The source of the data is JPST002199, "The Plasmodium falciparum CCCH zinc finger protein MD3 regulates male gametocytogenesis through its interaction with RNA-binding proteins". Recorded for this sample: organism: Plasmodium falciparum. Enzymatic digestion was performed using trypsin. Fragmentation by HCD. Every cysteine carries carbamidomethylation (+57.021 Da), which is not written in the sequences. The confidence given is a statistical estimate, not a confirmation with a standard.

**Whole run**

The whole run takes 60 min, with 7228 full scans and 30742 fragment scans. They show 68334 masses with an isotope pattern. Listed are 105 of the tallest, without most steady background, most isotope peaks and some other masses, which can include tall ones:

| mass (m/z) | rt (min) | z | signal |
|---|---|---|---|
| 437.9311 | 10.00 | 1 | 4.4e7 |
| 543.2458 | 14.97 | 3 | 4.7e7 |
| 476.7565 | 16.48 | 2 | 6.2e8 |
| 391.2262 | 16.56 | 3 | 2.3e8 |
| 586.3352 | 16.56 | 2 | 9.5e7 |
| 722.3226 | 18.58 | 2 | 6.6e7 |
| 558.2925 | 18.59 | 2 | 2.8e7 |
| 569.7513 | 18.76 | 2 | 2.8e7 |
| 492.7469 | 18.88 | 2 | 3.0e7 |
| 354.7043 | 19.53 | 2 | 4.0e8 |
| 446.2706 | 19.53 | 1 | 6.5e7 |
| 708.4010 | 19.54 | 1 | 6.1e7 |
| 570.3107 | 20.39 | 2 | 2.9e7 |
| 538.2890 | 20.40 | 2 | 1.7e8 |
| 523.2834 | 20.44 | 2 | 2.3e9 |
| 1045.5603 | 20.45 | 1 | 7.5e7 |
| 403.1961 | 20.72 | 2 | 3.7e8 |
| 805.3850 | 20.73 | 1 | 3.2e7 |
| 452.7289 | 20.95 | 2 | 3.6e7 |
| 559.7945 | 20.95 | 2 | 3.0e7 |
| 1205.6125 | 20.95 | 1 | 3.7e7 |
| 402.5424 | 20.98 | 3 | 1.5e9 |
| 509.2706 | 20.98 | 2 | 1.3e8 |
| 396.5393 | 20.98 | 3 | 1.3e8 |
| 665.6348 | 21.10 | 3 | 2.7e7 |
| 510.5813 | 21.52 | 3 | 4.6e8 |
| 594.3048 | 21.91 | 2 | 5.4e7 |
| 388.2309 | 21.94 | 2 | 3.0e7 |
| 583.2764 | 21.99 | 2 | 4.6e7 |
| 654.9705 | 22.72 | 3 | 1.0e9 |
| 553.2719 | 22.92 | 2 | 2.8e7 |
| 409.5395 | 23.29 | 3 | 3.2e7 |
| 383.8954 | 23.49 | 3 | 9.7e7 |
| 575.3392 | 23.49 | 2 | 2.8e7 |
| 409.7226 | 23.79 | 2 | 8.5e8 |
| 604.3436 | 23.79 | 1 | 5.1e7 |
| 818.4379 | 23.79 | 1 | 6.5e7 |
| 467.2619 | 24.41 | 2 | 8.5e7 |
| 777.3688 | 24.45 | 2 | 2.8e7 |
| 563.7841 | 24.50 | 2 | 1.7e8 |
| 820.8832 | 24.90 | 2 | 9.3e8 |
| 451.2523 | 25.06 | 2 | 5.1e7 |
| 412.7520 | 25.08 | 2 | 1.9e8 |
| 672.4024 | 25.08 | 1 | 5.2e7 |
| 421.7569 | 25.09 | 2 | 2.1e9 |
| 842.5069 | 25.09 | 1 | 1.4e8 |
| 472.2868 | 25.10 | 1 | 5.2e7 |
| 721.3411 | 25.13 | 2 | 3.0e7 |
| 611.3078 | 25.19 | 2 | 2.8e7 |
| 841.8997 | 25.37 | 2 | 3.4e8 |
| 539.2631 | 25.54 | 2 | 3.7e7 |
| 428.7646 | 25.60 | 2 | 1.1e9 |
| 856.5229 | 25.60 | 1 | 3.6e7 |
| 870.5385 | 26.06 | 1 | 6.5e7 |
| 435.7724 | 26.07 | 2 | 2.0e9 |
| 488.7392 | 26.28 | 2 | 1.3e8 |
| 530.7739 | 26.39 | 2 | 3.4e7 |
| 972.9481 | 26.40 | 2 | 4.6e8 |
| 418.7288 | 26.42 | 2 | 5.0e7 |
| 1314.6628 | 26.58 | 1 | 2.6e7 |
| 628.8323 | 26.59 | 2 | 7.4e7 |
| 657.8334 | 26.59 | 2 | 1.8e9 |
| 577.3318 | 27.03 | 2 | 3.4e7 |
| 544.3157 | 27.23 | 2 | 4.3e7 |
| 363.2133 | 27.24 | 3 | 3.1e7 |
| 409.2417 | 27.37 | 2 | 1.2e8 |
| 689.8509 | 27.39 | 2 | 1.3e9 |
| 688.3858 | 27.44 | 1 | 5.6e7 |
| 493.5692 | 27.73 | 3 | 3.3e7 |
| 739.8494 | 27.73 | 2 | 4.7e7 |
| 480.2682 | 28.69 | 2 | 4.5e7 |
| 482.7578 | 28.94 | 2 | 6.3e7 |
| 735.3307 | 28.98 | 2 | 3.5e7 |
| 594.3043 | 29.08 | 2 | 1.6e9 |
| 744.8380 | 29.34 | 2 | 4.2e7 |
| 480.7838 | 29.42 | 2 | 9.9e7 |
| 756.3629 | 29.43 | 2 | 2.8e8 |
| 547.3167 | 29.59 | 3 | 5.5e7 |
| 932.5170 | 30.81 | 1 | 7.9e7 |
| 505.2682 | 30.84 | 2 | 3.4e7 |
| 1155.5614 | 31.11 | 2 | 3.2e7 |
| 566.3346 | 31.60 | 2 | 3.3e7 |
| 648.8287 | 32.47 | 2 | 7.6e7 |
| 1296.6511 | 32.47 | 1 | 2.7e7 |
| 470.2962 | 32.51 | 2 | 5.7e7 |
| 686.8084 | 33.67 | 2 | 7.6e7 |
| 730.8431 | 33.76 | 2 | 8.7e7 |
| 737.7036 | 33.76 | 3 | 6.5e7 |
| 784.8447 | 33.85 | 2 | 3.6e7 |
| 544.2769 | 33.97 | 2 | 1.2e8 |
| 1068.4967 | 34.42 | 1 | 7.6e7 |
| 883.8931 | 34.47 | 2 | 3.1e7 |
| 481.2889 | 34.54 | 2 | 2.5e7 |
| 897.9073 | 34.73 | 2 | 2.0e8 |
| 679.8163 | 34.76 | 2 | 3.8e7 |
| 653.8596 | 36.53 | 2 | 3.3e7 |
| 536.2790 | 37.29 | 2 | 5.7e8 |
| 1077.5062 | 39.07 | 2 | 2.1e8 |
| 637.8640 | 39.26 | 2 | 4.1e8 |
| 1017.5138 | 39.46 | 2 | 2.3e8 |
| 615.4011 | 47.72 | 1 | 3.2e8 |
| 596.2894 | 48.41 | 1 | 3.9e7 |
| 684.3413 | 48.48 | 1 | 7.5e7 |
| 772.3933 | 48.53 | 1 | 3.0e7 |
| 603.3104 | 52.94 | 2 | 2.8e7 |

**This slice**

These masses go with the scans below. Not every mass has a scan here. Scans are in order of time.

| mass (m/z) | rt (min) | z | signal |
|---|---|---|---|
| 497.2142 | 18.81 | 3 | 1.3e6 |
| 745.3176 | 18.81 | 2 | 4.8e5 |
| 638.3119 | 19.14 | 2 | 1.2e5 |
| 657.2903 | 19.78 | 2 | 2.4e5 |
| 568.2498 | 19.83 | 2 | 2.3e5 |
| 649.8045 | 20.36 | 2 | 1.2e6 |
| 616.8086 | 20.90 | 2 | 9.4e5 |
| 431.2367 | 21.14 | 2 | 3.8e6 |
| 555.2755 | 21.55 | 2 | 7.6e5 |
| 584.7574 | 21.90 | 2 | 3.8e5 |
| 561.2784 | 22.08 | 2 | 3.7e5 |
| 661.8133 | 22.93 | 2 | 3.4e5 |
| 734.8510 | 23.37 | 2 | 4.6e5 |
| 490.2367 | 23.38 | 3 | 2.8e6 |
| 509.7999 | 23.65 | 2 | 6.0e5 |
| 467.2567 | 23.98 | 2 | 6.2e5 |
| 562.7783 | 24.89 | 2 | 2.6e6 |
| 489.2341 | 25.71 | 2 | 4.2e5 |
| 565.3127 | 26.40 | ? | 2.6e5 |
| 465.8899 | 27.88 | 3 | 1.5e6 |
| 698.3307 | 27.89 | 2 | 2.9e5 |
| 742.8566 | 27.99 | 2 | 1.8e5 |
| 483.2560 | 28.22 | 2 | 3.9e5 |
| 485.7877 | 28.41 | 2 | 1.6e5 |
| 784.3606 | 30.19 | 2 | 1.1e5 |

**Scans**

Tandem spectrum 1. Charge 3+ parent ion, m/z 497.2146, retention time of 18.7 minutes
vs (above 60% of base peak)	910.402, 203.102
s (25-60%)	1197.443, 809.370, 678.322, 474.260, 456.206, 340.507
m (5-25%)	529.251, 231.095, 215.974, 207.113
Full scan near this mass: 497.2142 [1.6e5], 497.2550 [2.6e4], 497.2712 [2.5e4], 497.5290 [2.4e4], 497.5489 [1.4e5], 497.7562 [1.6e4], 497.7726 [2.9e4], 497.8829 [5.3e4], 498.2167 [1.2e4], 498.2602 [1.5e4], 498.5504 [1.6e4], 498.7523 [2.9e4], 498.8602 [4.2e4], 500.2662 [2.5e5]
Candidate: TEDSFTMCENKK
Probability correct: 0.90
Labelled peaks:
- a_2, 203.10
- b_2, 231.10
- y_8²⁺, 529.25
- y_5, 678.32
- y_6, 809.37
- y_7, 910.40

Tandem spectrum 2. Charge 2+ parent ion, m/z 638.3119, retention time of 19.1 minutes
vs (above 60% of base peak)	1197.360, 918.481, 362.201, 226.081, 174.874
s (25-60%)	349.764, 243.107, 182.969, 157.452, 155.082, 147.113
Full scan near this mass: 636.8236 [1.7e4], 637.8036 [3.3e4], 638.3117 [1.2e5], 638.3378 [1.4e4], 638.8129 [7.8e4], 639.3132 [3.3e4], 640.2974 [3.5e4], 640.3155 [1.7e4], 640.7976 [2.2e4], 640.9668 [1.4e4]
Candidate: NQDTLNEVTNK
Probability correct: 0.90
Labelled peaks:
- y_1, 147.11
- b_2-NH3, 226.08
- b_2, 243.11
- y_3, 362.20
- y_8, 918.48

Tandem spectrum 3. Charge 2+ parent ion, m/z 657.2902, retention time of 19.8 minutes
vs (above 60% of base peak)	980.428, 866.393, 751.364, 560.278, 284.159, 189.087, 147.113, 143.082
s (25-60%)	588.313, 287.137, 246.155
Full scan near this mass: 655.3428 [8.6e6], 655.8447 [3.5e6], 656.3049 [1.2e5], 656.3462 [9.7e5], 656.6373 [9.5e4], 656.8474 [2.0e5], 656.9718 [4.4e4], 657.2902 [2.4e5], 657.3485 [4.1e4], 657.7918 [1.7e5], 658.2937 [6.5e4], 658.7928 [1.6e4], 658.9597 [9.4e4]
Candidate: ADFNDYNNNVK
Probability correct: 0.99
Labelled peaks:
- y_1, 147.11
- y_5, 588.31
- y_6, 751.36
- y_7, 866.39
- y_8, 980.43

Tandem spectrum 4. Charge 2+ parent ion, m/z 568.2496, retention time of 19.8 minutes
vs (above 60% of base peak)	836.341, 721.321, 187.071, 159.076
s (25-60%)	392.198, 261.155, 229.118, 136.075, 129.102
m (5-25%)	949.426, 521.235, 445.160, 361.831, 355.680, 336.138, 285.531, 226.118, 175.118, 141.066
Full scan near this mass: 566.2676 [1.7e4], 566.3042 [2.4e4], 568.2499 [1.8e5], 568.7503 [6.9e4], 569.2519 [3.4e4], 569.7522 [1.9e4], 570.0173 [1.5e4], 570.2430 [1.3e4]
Candidate: DAIDAEEMNK
Probability correct: 0.99
Labelled peaks:
- y_1-H2O, 129.10
- a_2, 159.08
- b_2, 187.07
- int. ID, 229.12
- y_2, 261.16
- y_3, 392.20
- y_4, 521.24
- y_6, 721.32
- y_7, 836.34
- y_8, 949.43

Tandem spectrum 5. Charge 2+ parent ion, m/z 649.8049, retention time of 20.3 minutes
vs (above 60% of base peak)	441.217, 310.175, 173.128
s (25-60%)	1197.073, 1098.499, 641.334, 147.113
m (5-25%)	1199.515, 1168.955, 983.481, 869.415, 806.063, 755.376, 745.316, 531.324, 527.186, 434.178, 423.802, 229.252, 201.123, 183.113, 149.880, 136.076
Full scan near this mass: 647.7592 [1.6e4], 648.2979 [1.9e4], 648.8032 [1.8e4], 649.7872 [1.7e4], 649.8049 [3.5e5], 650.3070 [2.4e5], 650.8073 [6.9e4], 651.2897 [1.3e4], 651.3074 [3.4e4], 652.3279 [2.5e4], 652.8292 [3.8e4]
Candidate: VTDNNNSIMYK
Probability correct: 0.99
Labelled peaks:
- immonium Y, 136.08
- y_1, 147.11
- a_2, 173.13
- b_2-H2O, 183.11
- b_2, 201.12
- y_2, 310.18
- y_3, 441.22
- y_5, 641.33
- b_7, 745.32
- y_6, 755.38
- y_7, 869.42
- y_8, 983.48
- y_9, 1098.50
- y_10, 1199.52

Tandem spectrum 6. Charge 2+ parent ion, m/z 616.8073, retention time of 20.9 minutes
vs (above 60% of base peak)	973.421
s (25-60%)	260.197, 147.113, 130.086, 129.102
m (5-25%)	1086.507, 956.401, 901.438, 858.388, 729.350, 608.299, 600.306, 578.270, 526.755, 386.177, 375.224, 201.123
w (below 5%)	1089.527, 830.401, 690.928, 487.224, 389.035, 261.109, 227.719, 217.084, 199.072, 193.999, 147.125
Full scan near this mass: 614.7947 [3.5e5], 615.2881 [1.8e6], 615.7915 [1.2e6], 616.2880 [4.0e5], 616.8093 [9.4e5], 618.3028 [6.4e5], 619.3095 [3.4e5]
Candidate: RNDTLEEDLK
Probability correct: 0.99
Labelled peaks:
- y_1-H2O, 129.10
- y_1-NH3, 130.09
- y_1, 147.11
- y_2, 260.20
- y_3, 375.22
- b_3, 386.18
- b_4, 487.22
- b_5, 600.31
- p-NH3²⁺, 608.30
- b_6, 729.35
- a_7, 830.40
- b_7, 858.39
- b_8-NH3, 956.40
- b_8, 973.42
- b_9, 1086.51

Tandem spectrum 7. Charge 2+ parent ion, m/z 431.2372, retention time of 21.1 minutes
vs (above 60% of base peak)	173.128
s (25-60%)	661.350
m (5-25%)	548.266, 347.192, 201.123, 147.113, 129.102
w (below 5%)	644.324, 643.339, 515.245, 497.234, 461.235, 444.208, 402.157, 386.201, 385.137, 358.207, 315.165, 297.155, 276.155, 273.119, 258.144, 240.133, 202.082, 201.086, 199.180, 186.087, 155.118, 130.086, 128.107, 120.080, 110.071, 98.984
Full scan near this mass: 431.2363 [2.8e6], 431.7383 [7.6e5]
Candidate: SLLSNAEK
Probability correct: 0.99
Labelled peaks:
- y_1-H2O, 129.10
- y_1-NH3, 130.09
- y_1, 147.11
- a_2, 173.13
- int. NA, 186.09
- int. AE, 201.09
- b_2, 201.12
- int. SN, 202.08
- y_2-H2O, 258.14
- int. SNA, 273.12
- y_2, 276.16
- int. LSN-H2O, 297.16
- int. LSN, 315.17
- y_3, 347.19
- int. LSNA, 386.20
- y_4-NH3, 444.21
- y_4, 461.24
- y_5, 548.27
- y_6-H2O, 643.34
- y_6-NH3, 644.32
- y_6, 661.35

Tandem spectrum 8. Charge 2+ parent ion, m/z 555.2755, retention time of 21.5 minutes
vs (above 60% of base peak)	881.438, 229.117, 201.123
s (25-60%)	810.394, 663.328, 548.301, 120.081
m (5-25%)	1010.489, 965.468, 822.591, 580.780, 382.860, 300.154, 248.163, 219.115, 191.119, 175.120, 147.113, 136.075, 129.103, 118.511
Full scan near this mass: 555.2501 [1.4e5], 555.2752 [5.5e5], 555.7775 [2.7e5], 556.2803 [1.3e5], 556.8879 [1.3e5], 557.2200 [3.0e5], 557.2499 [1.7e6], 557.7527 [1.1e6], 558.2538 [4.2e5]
Candidate: VEAFDSNVTK
Probability correct: 0.99
Labelled peaks:
- immonium F, 120.08
- y_1-H2O, 129.10
- y_1, 147.11
- a_2, 201.12
- b_2, 229.12
- y_2, 248.16
- b_3, 300.15
- y_5, 548.30
- y_6, 663.33
- y_7, 810.39
- y_8, 881.44
- y_9, 1010.49

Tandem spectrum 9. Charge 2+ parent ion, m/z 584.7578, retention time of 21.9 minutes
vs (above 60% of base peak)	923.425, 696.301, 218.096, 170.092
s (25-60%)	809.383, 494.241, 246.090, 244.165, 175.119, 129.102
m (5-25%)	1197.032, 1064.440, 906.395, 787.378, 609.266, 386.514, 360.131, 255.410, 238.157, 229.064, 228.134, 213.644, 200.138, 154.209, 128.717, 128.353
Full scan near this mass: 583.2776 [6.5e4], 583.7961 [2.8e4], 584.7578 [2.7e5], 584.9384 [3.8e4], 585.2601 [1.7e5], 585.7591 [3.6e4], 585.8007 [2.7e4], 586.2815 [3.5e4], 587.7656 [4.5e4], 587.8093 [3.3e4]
Candidate: NMNISDSTMR
Probability correct: 0.99
Labelled peaks:
- y_1, 175.12
- int. NI-CO, 200.14
- a_2, 218.10
- int. NI, 228.13
- b_2-NH3, 229.06
- b_2, 246.09
- b_3, 360.13
- y_4, 494.24
- y_5, 609.27
- y_6, 696.30
- y_7, 809.38
- y_8-NH3, 906.40
- y_8, 923.43

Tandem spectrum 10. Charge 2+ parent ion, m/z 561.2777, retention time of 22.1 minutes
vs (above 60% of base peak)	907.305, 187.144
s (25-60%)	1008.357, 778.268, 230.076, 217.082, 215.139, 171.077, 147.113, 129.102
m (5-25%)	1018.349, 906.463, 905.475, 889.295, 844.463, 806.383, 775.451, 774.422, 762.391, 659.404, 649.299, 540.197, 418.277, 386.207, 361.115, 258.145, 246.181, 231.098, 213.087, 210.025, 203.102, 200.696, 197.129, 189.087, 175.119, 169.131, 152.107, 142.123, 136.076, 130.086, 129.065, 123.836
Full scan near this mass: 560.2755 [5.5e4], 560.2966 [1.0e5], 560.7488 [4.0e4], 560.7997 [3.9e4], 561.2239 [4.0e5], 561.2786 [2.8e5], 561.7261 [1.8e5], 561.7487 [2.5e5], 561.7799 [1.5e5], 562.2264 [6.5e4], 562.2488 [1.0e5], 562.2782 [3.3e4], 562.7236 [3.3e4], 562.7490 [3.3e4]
Candidate: TDMDNTVVVK
Probability correct: 0.90
Labelled peaks:
- y_1-H2O, 129.10
- y_1-NH3, 130.09
- y_1, 147.11
- a_2, 189.09
- b_2, 217.08
- y_2, 246.18
- y_6, 659.40
- y_8, 905.48

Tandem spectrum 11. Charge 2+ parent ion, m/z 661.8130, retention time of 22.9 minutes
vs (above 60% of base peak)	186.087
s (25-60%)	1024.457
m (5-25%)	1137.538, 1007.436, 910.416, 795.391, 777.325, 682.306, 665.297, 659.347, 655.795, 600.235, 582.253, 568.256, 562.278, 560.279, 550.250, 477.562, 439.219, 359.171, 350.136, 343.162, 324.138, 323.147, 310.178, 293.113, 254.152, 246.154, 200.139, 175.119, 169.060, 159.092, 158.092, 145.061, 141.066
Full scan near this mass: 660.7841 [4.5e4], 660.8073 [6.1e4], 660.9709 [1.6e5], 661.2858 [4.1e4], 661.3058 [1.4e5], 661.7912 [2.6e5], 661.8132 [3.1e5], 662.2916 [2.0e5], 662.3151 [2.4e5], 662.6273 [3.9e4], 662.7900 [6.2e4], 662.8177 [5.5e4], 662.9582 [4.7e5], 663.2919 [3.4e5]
Candidate: ANINDLNEEYK
Probability correct: 0.99
Labelled peaks:
- a_2, 158.09
- b_2-NH3, 169.06
- b_2, 186.09
- int. EY, 293.11
- y_2, 310.18
- int. IND, 343.16
- y_3, 439.22
- y_4-H2O, 550.25
- y_9-H2O²⁺, 560.28
- y_4, 568.26
- y_5, 682.31
- y_6, 795.39
- y_7, 910.42
- y_8-NH3, 1007.44
- y_8, 1024.46
- y_9, 1137.54

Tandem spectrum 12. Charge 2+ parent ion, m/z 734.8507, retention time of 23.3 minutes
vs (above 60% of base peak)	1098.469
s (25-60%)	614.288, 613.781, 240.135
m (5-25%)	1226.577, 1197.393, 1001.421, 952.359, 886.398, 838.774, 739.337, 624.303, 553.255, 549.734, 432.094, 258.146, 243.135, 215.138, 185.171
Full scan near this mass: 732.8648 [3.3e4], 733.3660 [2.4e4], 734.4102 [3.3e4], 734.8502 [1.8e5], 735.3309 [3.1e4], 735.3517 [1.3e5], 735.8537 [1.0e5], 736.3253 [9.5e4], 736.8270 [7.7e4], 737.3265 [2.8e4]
Candidate: IEKPDFDAYNEK
Probability correct: 0.99
Labelled peaks:
- a_2, 215.14
- b_2, 243.14
- y_2-H2O, 258.15
- y_9²⁺, 549.73
- y_4, 553.26
- y_10²⁺, 613.78
- y_10²⁺ 13C, 614.29
- y_5, 624.30
- y_6, 739.34
- y_7, 886.40
- y_8, 1001.42
- y_9, 1098.47
- y_10, 1226.58

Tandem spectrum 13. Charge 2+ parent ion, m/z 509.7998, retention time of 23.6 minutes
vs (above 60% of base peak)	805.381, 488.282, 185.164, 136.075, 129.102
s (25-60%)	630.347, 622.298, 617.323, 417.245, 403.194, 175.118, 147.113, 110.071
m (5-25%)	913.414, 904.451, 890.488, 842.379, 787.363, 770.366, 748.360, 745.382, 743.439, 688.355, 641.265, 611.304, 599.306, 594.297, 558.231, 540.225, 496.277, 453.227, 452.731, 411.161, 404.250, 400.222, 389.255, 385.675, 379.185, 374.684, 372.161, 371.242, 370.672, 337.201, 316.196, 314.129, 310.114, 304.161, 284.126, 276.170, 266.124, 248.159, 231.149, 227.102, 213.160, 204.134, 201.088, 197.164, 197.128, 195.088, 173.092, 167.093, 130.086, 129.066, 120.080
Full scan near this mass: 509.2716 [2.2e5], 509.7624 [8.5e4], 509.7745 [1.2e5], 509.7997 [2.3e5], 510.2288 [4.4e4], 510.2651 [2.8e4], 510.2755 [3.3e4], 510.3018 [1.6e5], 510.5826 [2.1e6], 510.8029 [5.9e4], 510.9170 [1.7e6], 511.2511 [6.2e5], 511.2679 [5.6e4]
Candidate: KFIPESIGK
Probability correct: 0.90
Labelled peaks:
- immonium F, 120.08
- y_1-H2O, 129.10
- y_1-NH3, 130.09
- y_1, 147.11
- y_2, 204.13
- b_2, 276.17
- b_3-H2O, 371.24
- b_3, 389.26
- y_4, 404.25
- y_6, 630.35
- y_7, 743.44
- y_8, 890.49

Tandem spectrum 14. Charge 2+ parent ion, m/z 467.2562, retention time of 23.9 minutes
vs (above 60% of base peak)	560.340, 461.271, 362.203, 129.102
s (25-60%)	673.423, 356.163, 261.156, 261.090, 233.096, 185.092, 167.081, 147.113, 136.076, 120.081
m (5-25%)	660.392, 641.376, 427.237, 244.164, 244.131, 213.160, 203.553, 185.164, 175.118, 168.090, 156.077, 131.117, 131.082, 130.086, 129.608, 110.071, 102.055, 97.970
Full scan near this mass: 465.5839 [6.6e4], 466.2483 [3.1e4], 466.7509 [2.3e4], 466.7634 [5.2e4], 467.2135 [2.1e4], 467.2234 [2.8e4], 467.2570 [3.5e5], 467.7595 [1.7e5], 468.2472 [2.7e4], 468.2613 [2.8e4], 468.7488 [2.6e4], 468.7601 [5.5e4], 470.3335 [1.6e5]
Candidate: EMLVVTNK
Probability correct: 0.99
Labelled peaks:
- a_1, 102.06
- y_1-H2O, 129.10
- y_1-NH3, 130.09
- y_1, 147.11
- int. LV-CO, 185.16
- int. LV, 213.16
- a_2, 233.10
- y_2-NH3, 244.13
- b_2, 261.09
- y_2, 261.16
- b_3-H2O, 356.16
- y_3, 362.20
- y_4, 461.27
- y_5, 560.34
- y_6, 673.42

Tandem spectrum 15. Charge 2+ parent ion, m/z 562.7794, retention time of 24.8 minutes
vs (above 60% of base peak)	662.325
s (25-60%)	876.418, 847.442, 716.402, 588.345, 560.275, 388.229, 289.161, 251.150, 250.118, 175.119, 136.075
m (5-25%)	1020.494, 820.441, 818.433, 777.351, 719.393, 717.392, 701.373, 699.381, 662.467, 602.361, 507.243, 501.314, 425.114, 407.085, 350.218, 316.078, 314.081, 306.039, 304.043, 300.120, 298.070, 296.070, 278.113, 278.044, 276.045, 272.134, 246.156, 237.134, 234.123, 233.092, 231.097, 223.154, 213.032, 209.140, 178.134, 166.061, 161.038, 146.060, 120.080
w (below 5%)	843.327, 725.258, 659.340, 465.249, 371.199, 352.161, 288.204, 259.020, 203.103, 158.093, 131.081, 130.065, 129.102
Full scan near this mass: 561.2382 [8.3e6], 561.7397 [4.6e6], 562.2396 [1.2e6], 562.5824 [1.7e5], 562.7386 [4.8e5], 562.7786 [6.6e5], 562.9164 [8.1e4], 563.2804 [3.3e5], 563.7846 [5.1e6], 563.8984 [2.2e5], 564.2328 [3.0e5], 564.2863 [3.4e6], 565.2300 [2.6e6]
Candidate: NYMNTNVIR
Probability correct: 0.99
Labelled peaks:
- immonium Y, 136.08
- y_1-NH3, 158.09
- y_1, 175.12
- a_2, 250.12
- b_2, 278.11
- y_2, 288.20
- y_4, 501.31
- y_5, 602.36
- y_6-NH3, 699.38
- y_6, 716.40
- y_7, 847.44

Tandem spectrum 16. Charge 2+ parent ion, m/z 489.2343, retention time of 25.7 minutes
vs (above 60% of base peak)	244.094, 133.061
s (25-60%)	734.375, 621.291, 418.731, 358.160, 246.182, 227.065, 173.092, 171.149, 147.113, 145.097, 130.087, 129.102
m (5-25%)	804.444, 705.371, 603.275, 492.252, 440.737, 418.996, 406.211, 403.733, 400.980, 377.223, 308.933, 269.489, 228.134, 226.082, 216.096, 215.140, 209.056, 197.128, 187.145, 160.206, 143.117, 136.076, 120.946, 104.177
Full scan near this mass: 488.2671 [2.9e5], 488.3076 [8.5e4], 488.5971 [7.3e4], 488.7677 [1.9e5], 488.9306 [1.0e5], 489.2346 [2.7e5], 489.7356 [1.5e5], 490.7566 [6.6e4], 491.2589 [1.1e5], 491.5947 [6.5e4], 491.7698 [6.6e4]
Candidate: DQLEDMVK
Probability correct: 0.99
Labelled peaks:
- y_1-H2O, 129.10
- y_1-NH3, 130.09
- y_1, 147.11
- a_2, 216.10
- b_2-H2O, 226.08
- b_2-NH3, 227.07
- b_2, 244.09
- y_2, 246.18
- int. LED, 358.16
- y_3, 377.22
- y_4, 492.25
- y_5-H2O, 603.28
- y_5, 621.29
- y_6, 734.38

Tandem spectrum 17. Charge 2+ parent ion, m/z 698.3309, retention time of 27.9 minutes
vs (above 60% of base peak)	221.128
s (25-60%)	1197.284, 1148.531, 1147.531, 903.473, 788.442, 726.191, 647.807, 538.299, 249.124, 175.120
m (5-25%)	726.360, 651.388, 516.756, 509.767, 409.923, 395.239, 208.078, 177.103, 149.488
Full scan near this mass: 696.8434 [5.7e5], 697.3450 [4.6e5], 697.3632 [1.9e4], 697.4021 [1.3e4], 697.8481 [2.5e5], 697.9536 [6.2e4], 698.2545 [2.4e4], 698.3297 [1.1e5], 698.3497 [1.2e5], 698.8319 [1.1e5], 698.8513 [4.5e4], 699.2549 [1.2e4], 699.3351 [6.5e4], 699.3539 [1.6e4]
Candidate: TFDEDHLYSIR
Probability correct: 0.99
Labelled peaks:
- y_1, 175.12
- a_2, 221.13
- b_2, 249.12
- y_8²⁺, 516.76
- y_4, 538.30
- y_10²⁺, 647.81
- y_5, 651.39
- y_6, 788.44
- y_7, 903.47
- y_9, 1147.53
- y_9 13C, 1148.53

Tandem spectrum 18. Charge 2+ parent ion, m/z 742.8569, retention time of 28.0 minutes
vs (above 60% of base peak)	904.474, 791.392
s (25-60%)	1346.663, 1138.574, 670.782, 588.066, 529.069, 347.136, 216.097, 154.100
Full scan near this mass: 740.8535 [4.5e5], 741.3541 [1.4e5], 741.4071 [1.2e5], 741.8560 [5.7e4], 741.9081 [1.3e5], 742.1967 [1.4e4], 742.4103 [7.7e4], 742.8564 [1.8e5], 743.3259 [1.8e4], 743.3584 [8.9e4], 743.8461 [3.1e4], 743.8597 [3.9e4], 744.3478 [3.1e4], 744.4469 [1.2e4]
Candidate: ASMGSFISSQNVEK
Probability correct: 0.60
Labelled peaks:
- int. SQ, 216.10
- b_4, 347.14
- y_7, 791.39
- y_8, 904.47
- y_10, 1138.57

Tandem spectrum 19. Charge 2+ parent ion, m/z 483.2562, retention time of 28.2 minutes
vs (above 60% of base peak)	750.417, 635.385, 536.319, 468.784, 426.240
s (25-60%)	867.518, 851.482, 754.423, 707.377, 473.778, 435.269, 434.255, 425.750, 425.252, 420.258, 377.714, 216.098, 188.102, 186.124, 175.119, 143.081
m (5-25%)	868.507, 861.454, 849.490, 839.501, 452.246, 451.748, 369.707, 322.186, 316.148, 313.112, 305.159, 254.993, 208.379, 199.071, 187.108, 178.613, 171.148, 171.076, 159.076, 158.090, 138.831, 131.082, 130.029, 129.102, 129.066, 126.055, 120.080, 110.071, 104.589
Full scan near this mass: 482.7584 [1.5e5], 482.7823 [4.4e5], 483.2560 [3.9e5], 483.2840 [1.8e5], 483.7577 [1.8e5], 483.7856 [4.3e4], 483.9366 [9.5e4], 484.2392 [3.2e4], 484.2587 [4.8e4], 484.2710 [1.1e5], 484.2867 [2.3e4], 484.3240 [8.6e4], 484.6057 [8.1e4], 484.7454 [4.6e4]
Candidate: NTDVTIFR
Probability correct: 0.99
Labelled peaks:
- immonium F, 120.08
- y_1-NH3, 158.09
- y_1, 175.12
- a_2, 188.10
- b_2-NH3, 199.07
- b_2, 216.10
- y_2-NH3, 305.16
- b_3-H2O, 313.11
- int. TDV, 316.15
- y_2, 322.19
- y_7²⁺, 426.24
- y_3, 435.27
- y_4, 536.32
- y_5, 635.39
- y_6, 750.42

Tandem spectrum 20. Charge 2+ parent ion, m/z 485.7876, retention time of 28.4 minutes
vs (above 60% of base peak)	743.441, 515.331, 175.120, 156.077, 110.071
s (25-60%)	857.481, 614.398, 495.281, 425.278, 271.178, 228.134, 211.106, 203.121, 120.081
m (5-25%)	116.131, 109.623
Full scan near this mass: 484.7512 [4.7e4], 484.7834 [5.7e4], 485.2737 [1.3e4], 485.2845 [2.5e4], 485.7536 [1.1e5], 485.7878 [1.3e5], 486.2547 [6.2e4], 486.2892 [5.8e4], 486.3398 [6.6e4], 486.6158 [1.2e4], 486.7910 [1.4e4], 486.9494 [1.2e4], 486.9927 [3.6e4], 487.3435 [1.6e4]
Candidate: LNEVINIR
Probability correct: 0.70
Other possibilities: LNEVINLR, probability 0.25
Labelled peaks, assuming the first:
- y_1, 175.12
- b_2-NH3, 211.11
- b_2, 228.13
- y_2-NH3, 271.18
- y_4, 515.33
- y_5, 614.40
- y_6, 743.44
- y_7, 857.48

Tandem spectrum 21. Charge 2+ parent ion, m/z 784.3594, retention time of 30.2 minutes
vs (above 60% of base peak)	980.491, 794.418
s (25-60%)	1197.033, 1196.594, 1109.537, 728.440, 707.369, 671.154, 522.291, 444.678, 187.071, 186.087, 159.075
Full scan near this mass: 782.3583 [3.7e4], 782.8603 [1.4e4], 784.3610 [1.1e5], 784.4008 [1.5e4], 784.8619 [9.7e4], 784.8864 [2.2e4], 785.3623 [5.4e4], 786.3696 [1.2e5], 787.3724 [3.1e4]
Candidate: GEANSEWSNAFVTR
Probability correct: 0.90
Labelled peaks:
- a_2, 159.08
- int. AN, 186.09
- b_2, 187.07
- y_7, 794.42
- y_8, 980.49
- y_9, 1109.54

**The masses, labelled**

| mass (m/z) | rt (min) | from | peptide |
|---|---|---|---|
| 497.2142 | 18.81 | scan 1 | TEDSFTMCENKK |
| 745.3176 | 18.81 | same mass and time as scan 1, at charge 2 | TEDSFTMCENKK |
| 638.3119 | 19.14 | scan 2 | NQDTLNEVTNK |
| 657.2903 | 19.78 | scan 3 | ADFNDYNNNVK |
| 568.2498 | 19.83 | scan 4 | DAIDAEEMNK |
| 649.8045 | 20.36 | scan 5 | VTDNNNSIMYK |
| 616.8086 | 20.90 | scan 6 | RNDTLEEDLK |
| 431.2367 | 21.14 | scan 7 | SLLSNAEK |
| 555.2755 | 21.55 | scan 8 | VEAFDSNVTK |
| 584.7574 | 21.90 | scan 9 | NMNISDSTMR |
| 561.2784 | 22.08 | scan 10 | TDMDNTVVVK |
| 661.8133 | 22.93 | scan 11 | ANINDLNEEYK |
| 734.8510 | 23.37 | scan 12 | IEKPDFDAYNEK |
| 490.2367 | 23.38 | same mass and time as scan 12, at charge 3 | IEKPDFDAYNEK |
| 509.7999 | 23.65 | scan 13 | KFIPESIGK |
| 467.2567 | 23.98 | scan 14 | EMLVVTNK |
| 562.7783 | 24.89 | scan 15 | NYMNTNVIR |
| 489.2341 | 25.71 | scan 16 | DQLEDMVK |
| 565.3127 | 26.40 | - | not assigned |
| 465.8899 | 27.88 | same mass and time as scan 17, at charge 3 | TFDEDHLYSIR |
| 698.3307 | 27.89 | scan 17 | TFDEDHLYSIR |
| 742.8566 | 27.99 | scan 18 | ASMGSFISSQNVEK (uncertain) |
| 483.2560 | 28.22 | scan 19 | NTDVTIFR |
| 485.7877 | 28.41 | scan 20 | LNEVINIR (I or L uncertain) |
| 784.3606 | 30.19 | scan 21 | GEANSEWSNAFVTR |